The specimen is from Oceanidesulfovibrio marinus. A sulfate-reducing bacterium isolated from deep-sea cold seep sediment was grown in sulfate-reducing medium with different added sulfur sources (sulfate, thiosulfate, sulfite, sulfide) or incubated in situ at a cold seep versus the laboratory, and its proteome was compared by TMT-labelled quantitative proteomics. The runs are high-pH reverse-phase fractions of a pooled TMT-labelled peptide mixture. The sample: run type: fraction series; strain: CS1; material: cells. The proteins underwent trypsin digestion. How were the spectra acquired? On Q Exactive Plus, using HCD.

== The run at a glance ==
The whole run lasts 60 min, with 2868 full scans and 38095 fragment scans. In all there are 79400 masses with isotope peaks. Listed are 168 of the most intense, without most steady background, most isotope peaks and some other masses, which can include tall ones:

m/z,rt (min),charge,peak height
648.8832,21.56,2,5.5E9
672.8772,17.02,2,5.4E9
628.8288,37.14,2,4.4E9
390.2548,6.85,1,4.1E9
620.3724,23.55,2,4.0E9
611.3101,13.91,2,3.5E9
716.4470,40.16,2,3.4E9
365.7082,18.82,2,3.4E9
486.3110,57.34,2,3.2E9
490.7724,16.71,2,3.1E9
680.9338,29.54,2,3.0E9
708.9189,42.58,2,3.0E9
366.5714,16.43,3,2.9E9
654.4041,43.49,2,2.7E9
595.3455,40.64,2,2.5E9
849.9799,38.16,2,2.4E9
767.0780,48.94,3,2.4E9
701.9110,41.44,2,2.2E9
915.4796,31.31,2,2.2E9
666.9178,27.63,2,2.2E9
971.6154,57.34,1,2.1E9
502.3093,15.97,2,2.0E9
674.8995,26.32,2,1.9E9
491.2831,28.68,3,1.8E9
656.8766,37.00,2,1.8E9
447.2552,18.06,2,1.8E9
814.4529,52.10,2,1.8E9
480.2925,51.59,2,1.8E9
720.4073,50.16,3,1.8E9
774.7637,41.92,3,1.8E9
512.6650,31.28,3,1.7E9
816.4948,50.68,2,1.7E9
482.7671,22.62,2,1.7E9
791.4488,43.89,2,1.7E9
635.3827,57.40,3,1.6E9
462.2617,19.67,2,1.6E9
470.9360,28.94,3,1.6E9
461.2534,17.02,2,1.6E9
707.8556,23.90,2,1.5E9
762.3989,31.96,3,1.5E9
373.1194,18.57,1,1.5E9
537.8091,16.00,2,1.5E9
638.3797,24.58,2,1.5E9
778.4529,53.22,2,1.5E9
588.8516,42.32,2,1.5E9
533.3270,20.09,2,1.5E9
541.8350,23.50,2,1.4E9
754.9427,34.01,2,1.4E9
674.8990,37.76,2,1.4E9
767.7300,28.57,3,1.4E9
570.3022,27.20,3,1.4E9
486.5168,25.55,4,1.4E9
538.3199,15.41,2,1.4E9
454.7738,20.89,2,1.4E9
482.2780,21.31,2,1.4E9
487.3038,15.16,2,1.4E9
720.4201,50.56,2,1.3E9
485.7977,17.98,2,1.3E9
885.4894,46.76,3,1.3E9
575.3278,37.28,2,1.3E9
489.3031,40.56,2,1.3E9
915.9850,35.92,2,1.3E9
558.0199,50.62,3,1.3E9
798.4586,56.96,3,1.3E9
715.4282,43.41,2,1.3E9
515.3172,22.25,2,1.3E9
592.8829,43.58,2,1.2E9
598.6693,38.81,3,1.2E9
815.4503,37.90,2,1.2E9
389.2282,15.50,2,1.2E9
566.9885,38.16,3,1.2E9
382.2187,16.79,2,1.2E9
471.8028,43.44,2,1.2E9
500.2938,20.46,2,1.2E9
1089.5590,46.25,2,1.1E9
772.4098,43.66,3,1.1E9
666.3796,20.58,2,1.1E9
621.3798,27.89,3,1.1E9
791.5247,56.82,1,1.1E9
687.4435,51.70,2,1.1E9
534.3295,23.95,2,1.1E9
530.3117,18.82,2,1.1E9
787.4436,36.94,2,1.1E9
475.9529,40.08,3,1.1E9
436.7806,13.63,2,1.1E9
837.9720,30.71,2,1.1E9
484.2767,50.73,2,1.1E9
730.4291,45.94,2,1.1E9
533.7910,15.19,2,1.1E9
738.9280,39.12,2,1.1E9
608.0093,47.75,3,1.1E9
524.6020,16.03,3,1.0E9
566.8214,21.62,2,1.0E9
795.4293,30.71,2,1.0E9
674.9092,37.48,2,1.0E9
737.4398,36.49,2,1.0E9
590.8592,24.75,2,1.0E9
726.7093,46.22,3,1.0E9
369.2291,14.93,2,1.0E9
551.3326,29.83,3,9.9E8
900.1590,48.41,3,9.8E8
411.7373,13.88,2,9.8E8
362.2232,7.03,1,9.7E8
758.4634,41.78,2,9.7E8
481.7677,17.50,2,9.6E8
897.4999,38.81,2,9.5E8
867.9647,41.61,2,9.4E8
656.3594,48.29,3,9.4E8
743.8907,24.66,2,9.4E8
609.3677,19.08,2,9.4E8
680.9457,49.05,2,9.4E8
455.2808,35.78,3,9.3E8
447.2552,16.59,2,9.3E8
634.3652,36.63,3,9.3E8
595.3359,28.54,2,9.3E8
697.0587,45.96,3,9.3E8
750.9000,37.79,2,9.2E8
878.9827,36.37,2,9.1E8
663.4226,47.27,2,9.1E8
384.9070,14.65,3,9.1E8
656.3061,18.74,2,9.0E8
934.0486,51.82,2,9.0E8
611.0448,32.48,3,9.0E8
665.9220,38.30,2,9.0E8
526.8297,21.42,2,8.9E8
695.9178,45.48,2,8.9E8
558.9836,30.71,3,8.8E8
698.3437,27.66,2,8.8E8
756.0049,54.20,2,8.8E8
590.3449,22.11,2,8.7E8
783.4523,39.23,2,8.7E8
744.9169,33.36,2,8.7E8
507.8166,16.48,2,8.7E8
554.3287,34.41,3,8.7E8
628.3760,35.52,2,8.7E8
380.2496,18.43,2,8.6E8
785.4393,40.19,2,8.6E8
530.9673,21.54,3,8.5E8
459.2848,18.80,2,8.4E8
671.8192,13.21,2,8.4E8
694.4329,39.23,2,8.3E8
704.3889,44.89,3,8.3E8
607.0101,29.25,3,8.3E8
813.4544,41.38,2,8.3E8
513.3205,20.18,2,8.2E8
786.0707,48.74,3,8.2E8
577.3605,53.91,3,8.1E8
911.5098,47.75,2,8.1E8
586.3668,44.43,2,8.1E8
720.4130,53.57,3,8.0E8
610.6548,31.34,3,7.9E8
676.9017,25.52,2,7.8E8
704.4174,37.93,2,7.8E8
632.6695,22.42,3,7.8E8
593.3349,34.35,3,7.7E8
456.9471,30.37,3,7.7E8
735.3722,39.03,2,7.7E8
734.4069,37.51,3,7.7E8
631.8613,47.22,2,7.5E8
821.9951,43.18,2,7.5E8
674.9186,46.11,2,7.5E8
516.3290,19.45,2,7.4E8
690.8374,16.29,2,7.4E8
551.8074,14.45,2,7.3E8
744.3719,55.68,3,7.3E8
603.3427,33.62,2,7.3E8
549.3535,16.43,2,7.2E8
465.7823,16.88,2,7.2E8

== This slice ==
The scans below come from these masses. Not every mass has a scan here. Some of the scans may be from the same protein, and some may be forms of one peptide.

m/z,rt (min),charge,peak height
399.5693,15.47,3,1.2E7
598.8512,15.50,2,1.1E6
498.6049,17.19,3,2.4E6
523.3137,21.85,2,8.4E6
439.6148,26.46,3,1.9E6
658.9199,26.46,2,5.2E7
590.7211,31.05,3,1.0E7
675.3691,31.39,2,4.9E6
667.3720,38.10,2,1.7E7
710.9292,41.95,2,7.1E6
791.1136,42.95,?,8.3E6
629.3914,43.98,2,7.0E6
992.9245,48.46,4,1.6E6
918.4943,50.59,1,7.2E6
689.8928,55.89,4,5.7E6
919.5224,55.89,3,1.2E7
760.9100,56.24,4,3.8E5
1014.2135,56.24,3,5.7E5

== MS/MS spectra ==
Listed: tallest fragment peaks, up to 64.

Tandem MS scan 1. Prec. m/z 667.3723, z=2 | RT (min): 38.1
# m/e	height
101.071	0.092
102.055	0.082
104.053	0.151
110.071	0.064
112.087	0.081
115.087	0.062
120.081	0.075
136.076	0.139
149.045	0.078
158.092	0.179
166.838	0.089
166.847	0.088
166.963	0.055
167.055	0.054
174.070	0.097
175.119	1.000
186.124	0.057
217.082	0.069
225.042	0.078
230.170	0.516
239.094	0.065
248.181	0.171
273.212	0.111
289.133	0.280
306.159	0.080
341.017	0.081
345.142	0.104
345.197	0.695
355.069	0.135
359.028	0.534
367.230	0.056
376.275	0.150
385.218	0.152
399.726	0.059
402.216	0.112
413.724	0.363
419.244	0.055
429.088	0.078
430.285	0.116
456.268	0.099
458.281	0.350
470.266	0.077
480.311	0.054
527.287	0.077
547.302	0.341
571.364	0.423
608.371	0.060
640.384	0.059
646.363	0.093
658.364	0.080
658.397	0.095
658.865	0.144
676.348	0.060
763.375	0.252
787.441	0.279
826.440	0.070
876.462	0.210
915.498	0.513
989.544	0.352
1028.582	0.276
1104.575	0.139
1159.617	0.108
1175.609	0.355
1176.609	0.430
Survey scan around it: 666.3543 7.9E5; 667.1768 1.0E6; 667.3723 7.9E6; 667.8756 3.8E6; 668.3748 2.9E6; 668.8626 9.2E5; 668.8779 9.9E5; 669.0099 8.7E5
Best match: [+229.1629]-DLISEQLMR (confident)
Source protein: DUF445 domain-containing protein (DQK91_13990, A0A6P1ZE42)
Interpreted peaks:
mz,ion
101.071,Imm-Q
102.055,Imm-E
104.053,Imm-M
112.087,Imm-R-NH3
158.092,y1-NH3
175.119,y1
217.082,internal SE
230.170,tag ion
289.133,y2-NH3
306.159,y2
345.142,internal SEQ
345.197,b1
402.216,y3-NH3
419.244,y3
430.285,a2
458.281,b2
547.302,y4
571.364,b3
640.384,b4-H2O
658.364,prec-H2O++
658.397,b4
676.348,y5
763.375,y6
787.441,b5
876.462,y7
915.498,b6
989.544,y8
1028.582,b7
1159.617,b8

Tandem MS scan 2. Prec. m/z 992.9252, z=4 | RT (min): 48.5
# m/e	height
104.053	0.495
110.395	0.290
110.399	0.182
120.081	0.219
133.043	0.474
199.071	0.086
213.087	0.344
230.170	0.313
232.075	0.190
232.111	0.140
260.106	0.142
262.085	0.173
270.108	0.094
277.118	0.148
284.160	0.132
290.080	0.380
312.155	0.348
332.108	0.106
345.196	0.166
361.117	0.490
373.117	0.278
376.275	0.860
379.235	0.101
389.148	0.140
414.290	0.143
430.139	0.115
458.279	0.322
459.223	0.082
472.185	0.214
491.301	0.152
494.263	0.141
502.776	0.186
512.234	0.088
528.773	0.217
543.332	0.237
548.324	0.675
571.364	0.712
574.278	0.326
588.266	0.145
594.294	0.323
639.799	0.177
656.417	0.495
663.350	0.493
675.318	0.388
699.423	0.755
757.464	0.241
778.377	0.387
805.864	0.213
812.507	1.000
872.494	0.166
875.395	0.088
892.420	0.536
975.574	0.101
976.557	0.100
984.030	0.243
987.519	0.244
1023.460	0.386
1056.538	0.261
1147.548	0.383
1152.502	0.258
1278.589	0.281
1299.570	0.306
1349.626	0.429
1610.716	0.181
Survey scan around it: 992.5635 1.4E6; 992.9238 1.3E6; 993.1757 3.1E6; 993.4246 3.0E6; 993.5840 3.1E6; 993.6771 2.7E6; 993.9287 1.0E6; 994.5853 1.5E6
Best match: [+229.1629]-AIEITDDC[+57.0215]MAC[+57.0215]EAC[+57.0215]VETC[+57.0215]PDVFEMNDDGDK[+229.1629] (confident)
Source protein: Ferredoxin (DQK91_01025, A0A6P1ZMH9)
Interpreted peaks:
mz,ion
104.053,Imm-M
120.081,Imm-F
133.043,Imm-C(cam)
213.087,internal PD
230.170,tag ion
232.075,internal AC[+57.0215]
232.111,internal C[+57.0215]V-CO
260.106,internal C[+57.0215]V
262.085,internal TC[+57.0215]
277.118,internal FE
290.080,internal C[+57.0215]E
312.155,internal PDV
332.108,internal TDD
361.117,internal AC[+57.0215]E
373.117,internal C[+57.0215]PD
376.275,y1
389.148,internal C[+57.0215]VE
414.290,b2
459.223,internal PDVF
472.185,internal C[+57.0215]PDV
491.301,y2
512.234,y7++
543.332,b3
548.324,y3
588.266,internal PDVFE
656.417,b4
663.350,y4
757.464,b5
778.377,y5
805.864,y12++
872.494,b6
875.395,y6-NH3
892.420,y6
987.519,b7
1023.460,y7
1147.548,b8
1152.502,y8
1278.589,b9
1299.570,y9
1349.626,b10
1610.716,y12

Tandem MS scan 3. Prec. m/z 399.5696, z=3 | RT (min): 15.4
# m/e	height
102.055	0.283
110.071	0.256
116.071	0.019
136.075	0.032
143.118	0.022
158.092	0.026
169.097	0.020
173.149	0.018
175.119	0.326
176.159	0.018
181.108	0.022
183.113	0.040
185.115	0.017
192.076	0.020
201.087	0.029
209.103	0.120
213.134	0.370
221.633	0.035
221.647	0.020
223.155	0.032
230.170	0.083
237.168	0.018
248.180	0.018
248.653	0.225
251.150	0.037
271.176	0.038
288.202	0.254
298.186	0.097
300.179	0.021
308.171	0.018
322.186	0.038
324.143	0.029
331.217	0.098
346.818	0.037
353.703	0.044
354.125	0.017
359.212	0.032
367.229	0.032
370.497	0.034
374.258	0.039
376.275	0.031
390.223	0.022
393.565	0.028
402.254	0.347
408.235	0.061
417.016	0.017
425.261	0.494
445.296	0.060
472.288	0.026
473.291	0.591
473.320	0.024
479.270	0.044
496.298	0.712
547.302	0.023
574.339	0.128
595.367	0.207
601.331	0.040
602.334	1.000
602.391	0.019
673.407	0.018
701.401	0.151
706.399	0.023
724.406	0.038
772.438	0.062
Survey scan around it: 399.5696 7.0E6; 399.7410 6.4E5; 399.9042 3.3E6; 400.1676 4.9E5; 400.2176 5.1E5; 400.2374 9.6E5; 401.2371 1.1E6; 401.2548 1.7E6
Best match: [+229.1629]-TAAEVAHIR (confident)
Source protein: TatD family deoxyribonuclease (E8L03_17085, A0ABX6NLF5)
Interpreted peaks:
mz,ion
102.055,Imm-E
110.071,Imm-H
158.092,y1-NH3
175.119,y1
181.108,internal AH-CO
201.087,internal AE
209.103,internal AH
213.134,y3++
223.155,internal HI-CO
230.170,tag ion
248.653,y4++
251.150,internal HI
271.176,y2-NH3
288.202,y2
298.186,y5++
308.171,internal VAH
322.186,internal AHI
331.217,b1
353.703,y6-H2O++
374.258,a2
393.565,prec-H2O+++
402.254,b2
408.235,y3-NH3
425.261,y3
445.296,a3
473.291,b3
479.270,y4-NH3
496.298,y4
574.339,a4
595.367,y5
602.334,b4
673.407,a5
701.401,b5
706.399,y6-H2O
724.406,y6
772.438,b6

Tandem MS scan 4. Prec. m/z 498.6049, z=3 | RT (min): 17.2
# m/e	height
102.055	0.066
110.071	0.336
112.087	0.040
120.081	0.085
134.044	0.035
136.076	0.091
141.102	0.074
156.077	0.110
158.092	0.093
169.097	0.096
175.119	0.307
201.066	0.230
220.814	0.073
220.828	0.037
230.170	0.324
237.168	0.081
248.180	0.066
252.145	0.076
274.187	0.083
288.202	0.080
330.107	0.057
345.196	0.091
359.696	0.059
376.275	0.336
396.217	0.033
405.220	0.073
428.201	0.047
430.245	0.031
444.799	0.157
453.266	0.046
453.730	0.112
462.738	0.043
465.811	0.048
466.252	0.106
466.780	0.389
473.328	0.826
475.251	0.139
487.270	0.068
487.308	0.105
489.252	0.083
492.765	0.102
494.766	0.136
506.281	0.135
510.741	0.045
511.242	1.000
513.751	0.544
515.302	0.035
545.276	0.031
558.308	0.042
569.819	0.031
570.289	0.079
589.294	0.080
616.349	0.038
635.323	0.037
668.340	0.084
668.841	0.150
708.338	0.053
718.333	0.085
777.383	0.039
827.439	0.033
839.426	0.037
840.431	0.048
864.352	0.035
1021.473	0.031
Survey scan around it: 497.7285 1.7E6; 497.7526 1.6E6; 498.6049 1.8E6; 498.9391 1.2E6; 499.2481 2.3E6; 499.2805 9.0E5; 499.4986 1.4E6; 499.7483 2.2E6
Best match: [+229.1629]-FEERDDPK[+229.1629] (confident)
Source protein: IMP dehydrogenase (E8L03_01940, A0ABX6NCF9)
Interpreted peaks:
mz,ion
102.055,Imm-E
112.087,Imm-R-NH3
120.081,Imm-F
230.170,tag ion
237.168,y2++
376.275,y1
396.217,b4++
430.245,y5++
453.730,b5++
473.328,y2
494.766,y6++
506.281,b2
511.242,b6++
635.323,b3
1021.473,b6

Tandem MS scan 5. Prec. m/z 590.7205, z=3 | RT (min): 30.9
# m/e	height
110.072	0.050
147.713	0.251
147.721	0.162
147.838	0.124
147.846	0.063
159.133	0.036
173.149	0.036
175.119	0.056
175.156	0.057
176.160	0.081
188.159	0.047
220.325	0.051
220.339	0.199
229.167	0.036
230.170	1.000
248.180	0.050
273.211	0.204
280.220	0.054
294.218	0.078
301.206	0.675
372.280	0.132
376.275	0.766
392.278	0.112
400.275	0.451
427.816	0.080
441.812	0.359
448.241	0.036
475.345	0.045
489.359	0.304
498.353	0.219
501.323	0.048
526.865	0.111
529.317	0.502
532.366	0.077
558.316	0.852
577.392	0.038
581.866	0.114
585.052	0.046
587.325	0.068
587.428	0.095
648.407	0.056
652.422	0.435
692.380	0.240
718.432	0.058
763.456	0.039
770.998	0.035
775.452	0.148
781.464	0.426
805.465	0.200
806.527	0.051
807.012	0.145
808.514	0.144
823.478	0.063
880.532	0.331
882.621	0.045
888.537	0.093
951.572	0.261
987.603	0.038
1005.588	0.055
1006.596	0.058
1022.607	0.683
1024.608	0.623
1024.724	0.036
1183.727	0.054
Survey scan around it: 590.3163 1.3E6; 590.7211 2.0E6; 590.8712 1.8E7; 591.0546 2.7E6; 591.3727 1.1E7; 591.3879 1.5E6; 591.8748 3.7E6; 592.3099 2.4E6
Best match: [+229.1629]-K[+229.1629]PVVLGEGGVK[+229.1629] (confident)
Source protein: Class I SAM-dependent methyltransferase (DQK91_05480, A0A6P1ZP06)
Interpreted peaks:
mz,ion
230.170,tag ion
294.218,b1++
376.275,y1
392.278,b3++
441.812,b4++
475.345,y2
498.353,b5++
526.865,b6++
532.366,y3
587.428,b1
648.407,b9++
718.432,y5
775.452,y6
882.621,b4
888.537,y7
987.603,y8
1183.727,y10

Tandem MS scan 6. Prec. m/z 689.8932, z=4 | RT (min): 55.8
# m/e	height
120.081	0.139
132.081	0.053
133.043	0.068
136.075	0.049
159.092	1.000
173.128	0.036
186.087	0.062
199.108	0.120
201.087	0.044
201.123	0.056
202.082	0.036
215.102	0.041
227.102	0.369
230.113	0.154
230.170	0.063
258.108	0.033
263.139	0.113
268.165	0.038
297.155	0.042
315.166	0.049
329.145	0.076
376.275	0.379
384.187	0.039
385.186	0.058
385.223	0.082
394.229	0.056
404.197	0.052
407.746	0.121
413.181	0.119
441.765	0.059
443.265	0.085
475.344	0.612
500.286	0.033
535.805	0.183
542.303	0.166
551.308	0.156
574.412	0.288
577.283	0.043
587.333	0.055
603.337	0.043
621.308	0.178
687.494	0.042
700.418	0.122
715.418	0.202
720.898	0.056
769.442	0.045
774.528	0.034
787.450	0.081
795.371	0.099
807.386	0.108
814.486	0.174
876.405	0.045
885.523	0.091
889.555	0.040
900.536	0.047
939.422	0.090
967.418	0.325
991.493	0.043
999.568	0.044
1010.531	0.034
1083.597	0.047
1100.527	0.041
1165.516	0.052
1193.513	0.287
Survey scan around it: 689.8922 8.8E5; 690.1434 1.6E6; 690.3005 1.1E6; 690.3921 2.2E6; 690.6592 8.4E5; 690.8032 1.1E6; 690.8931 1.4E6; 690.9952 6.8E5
Best match: [+229.1629]-VLDSAVANAEQLGGVDVDSLVVK[+229.1629] (probable)
Source protein: Large ribosomal subunit protein uL22 (rplV, A0A6P1ZEH5)
Interpreted peaks:
mz,ion
230.170,tag ion
329.145,internal AEQ
376.275,y1
475.344,y2
574.412,y3
687.494,y4
715.418,b5
774.528,y5
814.486,b6
885.523,b7
889.555,y6
999.568,b8

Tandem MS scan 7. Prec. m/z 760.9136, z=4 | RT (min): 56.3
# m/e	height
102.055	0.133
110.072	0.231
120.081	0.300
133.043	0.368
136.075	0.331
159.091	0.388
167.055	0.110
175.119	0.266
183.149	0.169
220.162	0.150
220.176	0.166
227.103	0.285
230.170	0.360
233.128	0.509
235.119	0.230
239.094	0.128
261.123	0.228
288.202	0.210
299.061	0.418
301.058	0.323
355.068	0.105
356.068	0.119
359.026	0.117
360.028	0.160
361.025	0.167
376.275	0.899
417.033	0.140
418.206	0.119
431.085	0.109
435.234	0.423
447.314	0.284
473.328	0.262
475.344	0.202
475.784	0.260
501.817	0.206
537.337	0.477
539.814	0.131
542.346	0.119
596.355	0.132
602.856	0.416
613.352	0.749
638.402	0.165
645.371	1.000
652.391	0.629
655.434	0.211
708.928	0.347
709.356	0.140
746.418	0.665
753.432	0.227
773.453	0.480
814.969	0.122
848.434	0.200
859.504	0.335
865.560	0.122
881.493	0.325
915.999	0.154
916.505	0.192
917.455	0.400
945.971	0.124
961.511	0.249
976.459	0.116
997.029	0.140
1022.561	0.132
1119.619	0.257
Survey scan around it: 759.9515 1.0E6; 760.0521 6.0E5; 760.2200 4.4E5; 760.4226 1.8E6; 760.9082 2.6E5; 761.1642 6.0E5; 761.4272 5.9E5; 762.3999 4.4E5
Best match: [+229.1629]-AVAALPLHAMVLETDC[+57.0215]PYLTPIPYR (confident)
Source protein: TatD family deoxyribonuclease (E8L03_17085, A0ABX6NLF5)
Interpreted peaks:
mz,ion
102.055,Imm-E
110.072,Imm-H
133.043,Imm-C(cam)
136.075,Imm-Y
175.119,y1
230.170,tag ion
233.128,internal PY-CO
261.123,internal PY
418.206,y3-NH3
435.234,y3
501.817,b8++
537.337,b9++
542.346,b4
602.856,b10++
645.371,y5
652.391,b11++
655.434,b5
708.928,b12++
746.418,y6
773.453,b13++
814.969,b14-H2O++
859.504,y7
881.493,b15++
961.511,b16++
1022.561,y8
1119.619,y9

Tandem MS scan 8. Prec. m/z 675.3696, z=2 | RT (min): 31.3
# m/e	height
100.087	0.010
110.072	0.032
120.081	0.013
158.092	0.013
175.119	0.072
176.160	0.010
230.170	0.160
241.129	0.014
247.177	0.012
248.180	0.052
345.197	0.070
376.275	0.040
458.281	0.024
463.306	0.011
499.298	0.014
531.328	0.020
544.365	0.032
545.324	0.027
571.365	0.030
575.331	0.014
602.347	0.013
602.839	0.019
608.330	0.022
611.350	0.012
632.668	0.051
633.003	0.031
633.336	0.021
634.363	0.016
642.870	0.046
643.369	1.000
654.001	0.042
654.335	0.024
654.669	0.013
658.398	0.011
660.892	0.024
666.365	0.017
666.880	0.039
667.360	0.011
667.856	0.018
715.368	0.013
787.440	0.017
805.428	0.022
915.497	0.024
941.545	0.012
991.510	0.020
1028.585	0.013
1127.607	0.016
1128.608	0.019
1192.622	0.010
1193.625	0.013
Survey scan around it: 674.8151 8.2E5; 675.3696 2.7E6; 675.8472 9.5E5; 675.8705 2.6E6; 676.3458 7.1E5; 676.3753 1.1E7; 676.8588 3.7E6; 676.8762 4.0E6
Relative to scan 1, the neutral mass is about 15.99 Da heavier. The peaks in common include that scan's b1, b2, b3, b4, b5, b6, b7 and y1.
Best match: [+229.1629]-DLISEQLM[+15.9949]R (probable)
Source protein: DUF445 domain-containing protein (DQK91_13990, A0A6P1ZE42)
Interpreted peaks:
mz,ion
158.092,y1-NH3
175.119,y1
230.170,tag ion
345.197,b1
458.281,b2
499.298,y4-CH4SO
571.365,b3
643.369,prec-CH4SO++
658.398,b4
666.365,prec-H2O++
715.368,y6-CH4SO
787.440,b5
915.497,b6
941.545,y8-CH4SO
1028.585,b7

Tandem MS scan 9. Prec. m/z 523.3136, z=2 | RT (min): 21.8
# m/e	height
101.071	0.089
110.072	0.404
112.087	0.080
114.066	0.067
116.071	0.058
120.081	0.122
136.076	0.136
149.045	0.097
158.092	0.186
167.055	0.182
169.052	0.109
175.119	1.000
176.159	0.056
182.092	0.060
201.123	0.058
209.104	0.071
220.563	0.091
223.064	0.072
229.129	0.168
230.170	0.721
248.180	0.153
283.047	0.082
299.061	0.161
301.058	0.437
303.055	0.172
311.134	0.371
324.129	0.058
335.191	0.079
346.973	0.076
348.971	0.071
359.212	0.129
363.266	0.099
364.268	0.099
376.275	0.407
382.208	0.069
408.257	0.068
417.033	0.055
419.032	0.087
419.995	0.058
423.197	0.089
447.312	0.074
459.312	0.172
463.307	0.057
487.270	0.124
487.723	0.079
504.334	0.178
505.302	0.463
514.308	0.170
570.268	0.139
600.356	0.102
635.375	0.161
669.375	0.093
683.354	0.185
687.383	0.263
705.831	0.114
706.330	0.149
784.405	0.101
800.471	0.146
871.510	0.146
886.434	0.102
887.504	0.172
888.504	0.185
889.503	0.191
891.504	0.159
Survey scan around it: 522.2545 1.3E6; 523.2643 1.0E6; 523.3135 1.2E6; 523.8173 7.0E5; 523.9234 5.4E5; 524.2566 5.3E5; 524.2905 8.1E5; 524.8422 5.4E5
Best match: [+229.1629]-EQLSLAR (confident)
Source protein: TatD family deoxyribonuclease (E8L03_17085, A0ABX6NLF5)
Interpreted peaks:
mz,ion
101.071,Imm-Q
112.087,Imm-R-NH3
158.092,y1-NH3
175.119,y1
229.129,y2-NH3
230.170,tag ion
359.212,b1
487.270,b2
514.308,prec-H2O++
600.356,b3
669.375,b4-H2O
687.383,b4
800.471,b5
871.510,b6

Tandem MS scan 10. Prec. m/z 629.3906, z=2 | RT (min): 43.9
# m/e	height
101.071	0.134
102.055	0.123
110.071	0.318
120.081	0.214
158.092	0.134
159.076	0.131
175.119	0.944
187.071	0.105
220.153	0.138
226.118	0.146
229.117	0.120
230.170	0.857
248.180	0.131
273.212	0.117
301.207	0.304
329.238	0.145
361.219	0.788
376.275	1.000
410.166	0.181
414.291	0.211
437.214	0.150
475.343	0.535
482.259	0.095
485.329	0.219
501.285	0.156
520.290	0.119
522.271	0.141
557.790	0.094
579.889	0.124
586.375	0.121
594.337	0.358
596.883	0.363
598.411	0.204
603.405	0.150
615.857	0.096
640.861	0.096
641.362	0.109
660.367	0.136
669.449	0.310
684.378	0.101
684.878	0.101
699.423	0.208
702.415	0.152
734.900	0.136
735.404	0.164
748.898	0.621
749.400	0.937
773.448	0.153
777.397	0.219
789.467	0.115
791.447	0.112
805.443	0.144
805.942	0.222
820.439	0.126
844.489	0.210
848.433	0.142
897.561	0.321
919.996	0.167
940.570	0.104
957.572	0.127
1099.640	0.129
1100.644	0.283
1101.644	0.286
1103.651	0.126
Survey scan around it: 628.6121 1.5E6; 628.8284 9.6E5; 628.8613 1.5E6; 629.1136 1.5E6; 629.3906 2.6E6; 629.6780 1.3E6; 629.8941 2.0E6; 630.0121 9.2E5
Best match: [+229.1629]-ALALAIDSVR (confident)
Source protein: Glycosyltransferase family 2 protein (E8L03_01160, A0ABX6NC11)
Interpreted peaks:
mz,ion
158.092,y1-NH3
175.119,y1
230.170,tag ion
273.212,a1
301.207,b1
361.219,y3
414.291,b2
485.329,b3
598.411,b4
660.367,y6
669.449,b5
773.448,y7
844.489,y8
897.561,b7
957.572,y9

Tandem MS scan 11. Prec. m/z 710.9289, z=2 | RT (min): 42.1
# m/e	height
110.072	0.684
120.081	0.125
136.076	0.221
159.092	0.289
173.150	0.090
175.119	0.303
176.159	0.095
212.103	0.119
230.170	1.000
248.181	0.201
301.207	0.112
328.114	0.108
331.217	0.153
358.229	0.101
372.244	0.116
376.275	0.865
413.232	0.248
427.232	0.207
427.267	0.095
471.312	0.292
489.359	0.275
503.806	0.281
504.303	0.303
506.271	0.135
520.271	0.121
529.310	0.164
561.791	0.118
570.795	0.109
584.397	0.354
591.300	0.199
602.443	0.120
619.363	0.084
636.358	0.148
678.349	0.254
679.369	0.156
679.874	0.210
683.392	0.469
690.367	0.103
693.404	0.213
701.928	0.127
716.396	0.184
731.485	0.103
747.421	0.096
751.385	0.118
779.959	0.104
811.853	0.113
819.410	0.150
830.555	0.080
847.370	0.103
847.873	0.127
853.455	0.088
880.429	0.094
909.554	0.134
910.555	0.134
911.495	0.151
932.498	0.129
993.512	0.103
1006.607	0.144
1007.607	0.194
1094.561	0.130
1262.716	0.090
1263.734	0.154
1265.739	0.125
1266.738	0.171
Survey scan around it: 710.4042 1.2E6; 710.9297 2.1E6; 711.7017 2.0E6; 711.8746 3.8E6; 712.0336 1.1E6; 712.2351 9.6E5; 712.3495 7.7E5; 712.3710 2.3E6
Best match: [+229.1629]-TMEVEILK[+229.1629] (confident)
Source protein: IS3 family transposase (E8L03_16310, A0ABX6NIB8)
Interpreted peaks:
mz,ion
230.170,tag ion
331.217,b1
376.275,y1
489.359,y2
591.300,b3
602.443,y3
690.367,b4
701.928,prec-H2O++
731.485,y4
819.410,b5
830.555,y5
932.498,b6

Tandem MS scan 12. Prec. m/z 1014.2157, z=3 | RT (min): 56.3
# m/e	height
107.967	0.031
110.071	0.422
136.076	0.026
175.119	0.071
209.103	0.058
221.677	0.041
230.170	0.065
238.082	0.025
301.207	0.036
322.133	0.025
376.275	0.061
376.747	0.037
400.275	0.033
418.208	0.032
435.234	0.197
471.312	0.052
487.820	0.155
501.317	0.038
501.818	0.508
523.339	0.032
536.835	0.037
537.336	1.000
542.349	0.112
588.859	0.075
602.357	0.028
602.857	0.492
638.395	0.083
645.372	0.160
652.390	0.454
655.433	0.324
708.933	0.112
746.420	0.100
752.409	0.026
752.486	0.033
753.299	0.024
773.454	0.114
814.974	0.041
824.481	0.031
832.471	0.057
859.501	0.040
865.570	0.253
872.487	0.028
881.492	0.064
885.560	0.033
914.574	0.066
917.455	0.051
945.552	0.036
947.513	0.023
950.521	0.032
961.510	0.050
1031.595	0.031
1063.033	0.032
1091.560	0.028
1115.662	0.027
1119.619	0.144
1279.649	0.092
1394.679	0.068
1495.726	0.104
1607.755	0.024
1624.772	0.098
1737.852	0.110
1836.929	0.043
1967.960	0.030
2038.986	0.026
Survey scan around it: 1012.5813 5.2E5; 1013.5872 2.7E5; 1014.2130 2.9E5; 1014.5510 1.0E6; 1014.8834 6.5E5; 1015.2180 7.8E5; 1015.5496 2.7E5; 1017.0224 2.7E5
Same neutral mass as scan 7, in a different charge state and at about the same time. The peaks in common include that scan's b15++, b16++, y1, y3, y5, y6, y7 and y9.
Best match: [+229.1629]-AVAALPLHAMVLETDC[+57.0215]PYLTPIPYR (confident)
Source protein: TatD family deoxyribonuclease (E8L03_17085, A0ABX6NLF5)
Interpreted peaks:
mz,ion
110.071,Imm-H
136.076,Imm-Y
175.119,y1
209.103,internal HA
230.170,tag ion
301.207,b1
400.275,b2
418.208,y3-NH3
435.234,y3
471.312,b3
501.818,b8++
537.336,b9++
542.349,b4
602.857,b10++
645.372,y5
652.390,b11++
655.433,b5
708.933,b12++
746.420,y6
752.486,b6
773.454,b13++
814.974,b14-H2O++
859.501,y7
865.570,b7
872.487,b15-H2O++
881.492,b15++
961.510,b16++
1091.560,b18++
1119.619,y9
1279.649,y10
1394.679,y11
1495.726,y12
1624.772,y13
1737.852,y14
1836.929,y15
1967.960,y16
2038.986,y17

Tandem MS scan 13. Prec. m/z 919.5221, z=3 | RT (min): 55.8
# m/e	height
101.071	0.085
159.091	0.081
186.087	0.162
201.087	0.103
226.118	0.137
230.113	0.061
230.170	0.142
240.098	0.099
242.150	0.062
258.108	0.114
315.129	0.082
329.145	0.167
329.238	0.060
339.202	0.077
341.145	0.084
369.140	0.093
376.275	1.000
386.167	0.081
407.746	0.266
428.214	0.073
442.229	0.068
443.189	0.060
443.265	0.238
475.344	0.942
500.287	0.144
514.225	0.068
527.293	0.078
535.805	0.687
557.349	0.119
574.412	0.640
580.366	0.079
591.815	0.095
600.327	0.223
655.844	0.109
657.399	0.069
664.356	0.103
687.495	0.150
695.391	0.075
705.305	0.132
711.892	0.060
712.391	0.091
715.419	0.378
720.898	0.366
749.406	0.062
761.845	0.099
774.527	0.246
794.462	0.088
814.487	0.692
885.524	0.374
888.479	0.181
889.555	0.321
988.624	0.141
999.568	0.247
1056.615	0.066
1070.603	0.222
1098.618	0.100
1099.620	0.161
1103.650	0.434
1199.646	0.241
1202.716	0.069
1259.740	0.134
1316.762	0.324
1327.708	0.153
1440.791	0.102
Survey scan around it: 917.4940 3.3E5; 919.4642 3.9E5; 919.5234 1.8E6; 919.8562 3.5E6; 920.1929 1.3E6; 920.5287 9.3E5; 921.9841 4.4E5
Same neutral mass as scan 6, in a different charge state and at about the same time. The peaks in common include that scan's b7, b8, y1, y2, y3, y4, y5 and y6.
Best match: [+229.1629]-VLDSAVANAEQLGGVDVDSLVVK[+229.1629] (confident)
Source protein: Large ribosomal subunit protein uL22 (rplV, A0A6P1ZEH5)
Interpreted peaks:
mz,ion
101.071,Imm-Q
186.087,internal AN
201.087,internal AE
230.113,internal EQ-CO
230.170,tag ion
240.098,internal EQ-H2O
242.150,internal QL
258.108,internal EQ
315.129,internal NAE
329.145,internal AEQ
329.238,b1
376.275,y1
386.167,internal ANAE
428.214,internal EQLG
442.229,internal AEQL
443.189,internal NAEQ
475.344,y2
557.349,b3
574.412,y3
687.495,y4
715.419,b5
774.527,y5
814.487,b6
885.524,b7
889.555,y6
988.624,y7
999.568,b8
1070.603,b9
1103.650,y8
1199.646,b10
1202.716,y9
1259.740,y10
1316.762,y11
1327.708,b11
1440.791,b12

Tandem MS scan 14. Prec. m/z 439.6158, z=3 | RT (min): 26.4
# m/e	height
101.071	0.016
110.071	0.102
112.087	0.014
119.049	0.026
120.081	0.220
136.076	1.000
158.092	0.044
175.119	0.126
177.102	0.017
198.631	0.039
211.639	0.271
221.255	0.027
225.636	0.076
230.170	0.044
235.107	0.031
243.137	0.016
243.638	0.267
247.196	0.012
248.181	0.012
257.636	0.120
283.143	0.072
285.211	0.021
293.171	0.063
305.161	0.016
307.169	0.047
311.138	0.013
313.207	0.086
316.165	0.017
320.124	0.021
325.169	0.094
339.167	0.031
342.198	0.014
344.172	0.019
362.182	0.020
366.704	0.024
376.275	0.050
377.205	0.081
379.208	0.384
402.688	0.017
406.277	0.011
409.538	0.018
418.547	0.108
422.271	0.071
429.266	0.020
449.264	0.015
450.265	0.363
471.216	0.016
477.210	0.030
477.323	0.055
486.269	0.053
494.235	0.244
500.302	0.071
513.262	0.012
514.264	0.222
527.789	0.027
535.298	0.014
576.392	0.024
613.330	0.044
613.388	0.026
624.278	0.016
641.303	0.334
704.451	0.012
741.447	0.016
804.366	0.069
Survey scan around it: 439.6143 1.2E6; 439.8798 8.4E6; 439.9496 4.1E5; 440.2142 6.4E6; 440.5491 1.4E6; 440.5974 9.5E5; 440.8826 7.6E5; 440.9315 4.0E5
Best match: [+229.1629]-AQALQVTK[+229.1629] (probable)
Source protein: Conjugal transfer protein TraB (DQK91_13910, A0A6P1ZFE7)
Interpreted peaks:
mz,ion
101.071,Imm-Q
230.170,tag ion
376.275,y1
429.266,b2
477.323,y2
500.302,b3
576.392,y3
613.388,b4
704.451,y4
741.447,b5

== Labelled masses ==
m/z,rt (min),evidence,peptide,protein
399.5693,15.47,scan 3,[+229.1629]-TAAEVAHIR,TatD family deoxyribonuclease (A0ABX6NLF5)
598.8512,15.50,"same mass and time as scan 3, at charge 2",[+229.1629]-TAAEVAHIR,TatD family deoxyribonuclease (A0ABX6NLF5)
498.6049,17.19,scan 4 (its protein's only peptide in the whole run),[+229.1629]-FEERDDPK[+229.1629],IMP dehydrogenase (A0ABX6NCF9) (rests on one peptide)
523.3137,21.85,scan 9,[+229.1629]-EQLSLAR,TatD family deoxyribonuclease (A0ABX6NLF5)
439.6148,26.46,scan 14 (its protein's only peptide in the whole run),[+229.1629]-AQALQVTK[+229.1629],Conjugal transfer protein TraB (A0A6P1ZFE7) (rests on one peptide)
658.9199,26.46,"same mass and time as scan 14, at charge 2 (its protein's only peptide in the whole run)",[+229.1629]-AQALQVTK[+229.1629],Conjugal transfer protein TraB (A0A6P1ZFE7) (rests on one peptide)
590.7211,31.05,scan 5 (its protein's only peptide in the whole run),[+229.1629]-K[+229.1629]PVVLGEGGVK[+229.1629],Class I SAM-dependent methyltransferase (A0A6P1ZP06) (rests on one peptide)
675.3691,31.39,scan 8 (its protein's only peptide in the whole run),[+229.1629]-DLISEQLM[+15.9949]R,DUF445 domain-containing protein (A0A6P1ZE42) (rests on one peptide)
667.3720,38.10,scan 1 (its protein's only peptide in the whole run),[+229.1629]-DLISEQLMR,DUF445 domain-containing protein (A0A6P1ZE42) (rests on one peptide)
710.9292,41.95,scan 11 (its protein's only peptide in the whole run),[+229.1629]-TMEVEILK[+229.1629],IS3 family transposase (A0ABX6NIB8) (rests on one peptide)
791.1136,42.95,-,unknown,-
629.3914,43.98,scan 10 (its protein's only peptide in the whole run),[+229.1629]-ALALAIDSVR,Glycosyltransferase family 2 protein (A0ABX6NC11) (rests on one peptide)
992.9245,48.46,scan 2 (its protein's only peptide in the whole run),[+229.1629]-AIEITDDC[+57.0215]MAC[+57.0215]EAC[+57.0215]VETC[+57.0215]PDVFEMNDDGDK[+229.1629],Ferredoxin (A0A6P1ZMH9) (rests on one peptide)
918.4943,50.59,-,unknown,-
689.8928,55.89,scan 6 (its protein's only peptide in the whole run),[+229.1629]-VLDSAVANAEQLGGVDVDSLVVK[+229.1629],rplV (rests on one peptide)
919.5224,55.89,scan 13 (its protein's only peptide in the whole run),[+229.1629]-VLDSAVANAEQLGGVDVDSLVVK[+229.1629],rplV (rests on one peptide)
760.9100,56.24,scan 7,[+229.1629]-AVAALPLHAMVLETDC[+57.0215]PYLTPIPYR,TatD family deoxyribonuclease (A0ABX6NLF5)
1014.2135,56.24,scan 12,[+229.1629]-AVAALPLHAMVLETDC[+57.0215]PYLTPIPYR,TatD family deoxyribonuclease (A0ABX6NLF5)

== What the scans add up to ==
- Scans 3, 7, 9 and 12: 3 peptides of TatD family deoxyribonuclease (E8L03_17085, A0ABX6NLF5). These scans cover residues 134-140, 210-234 and 246-254 of its 281 residues.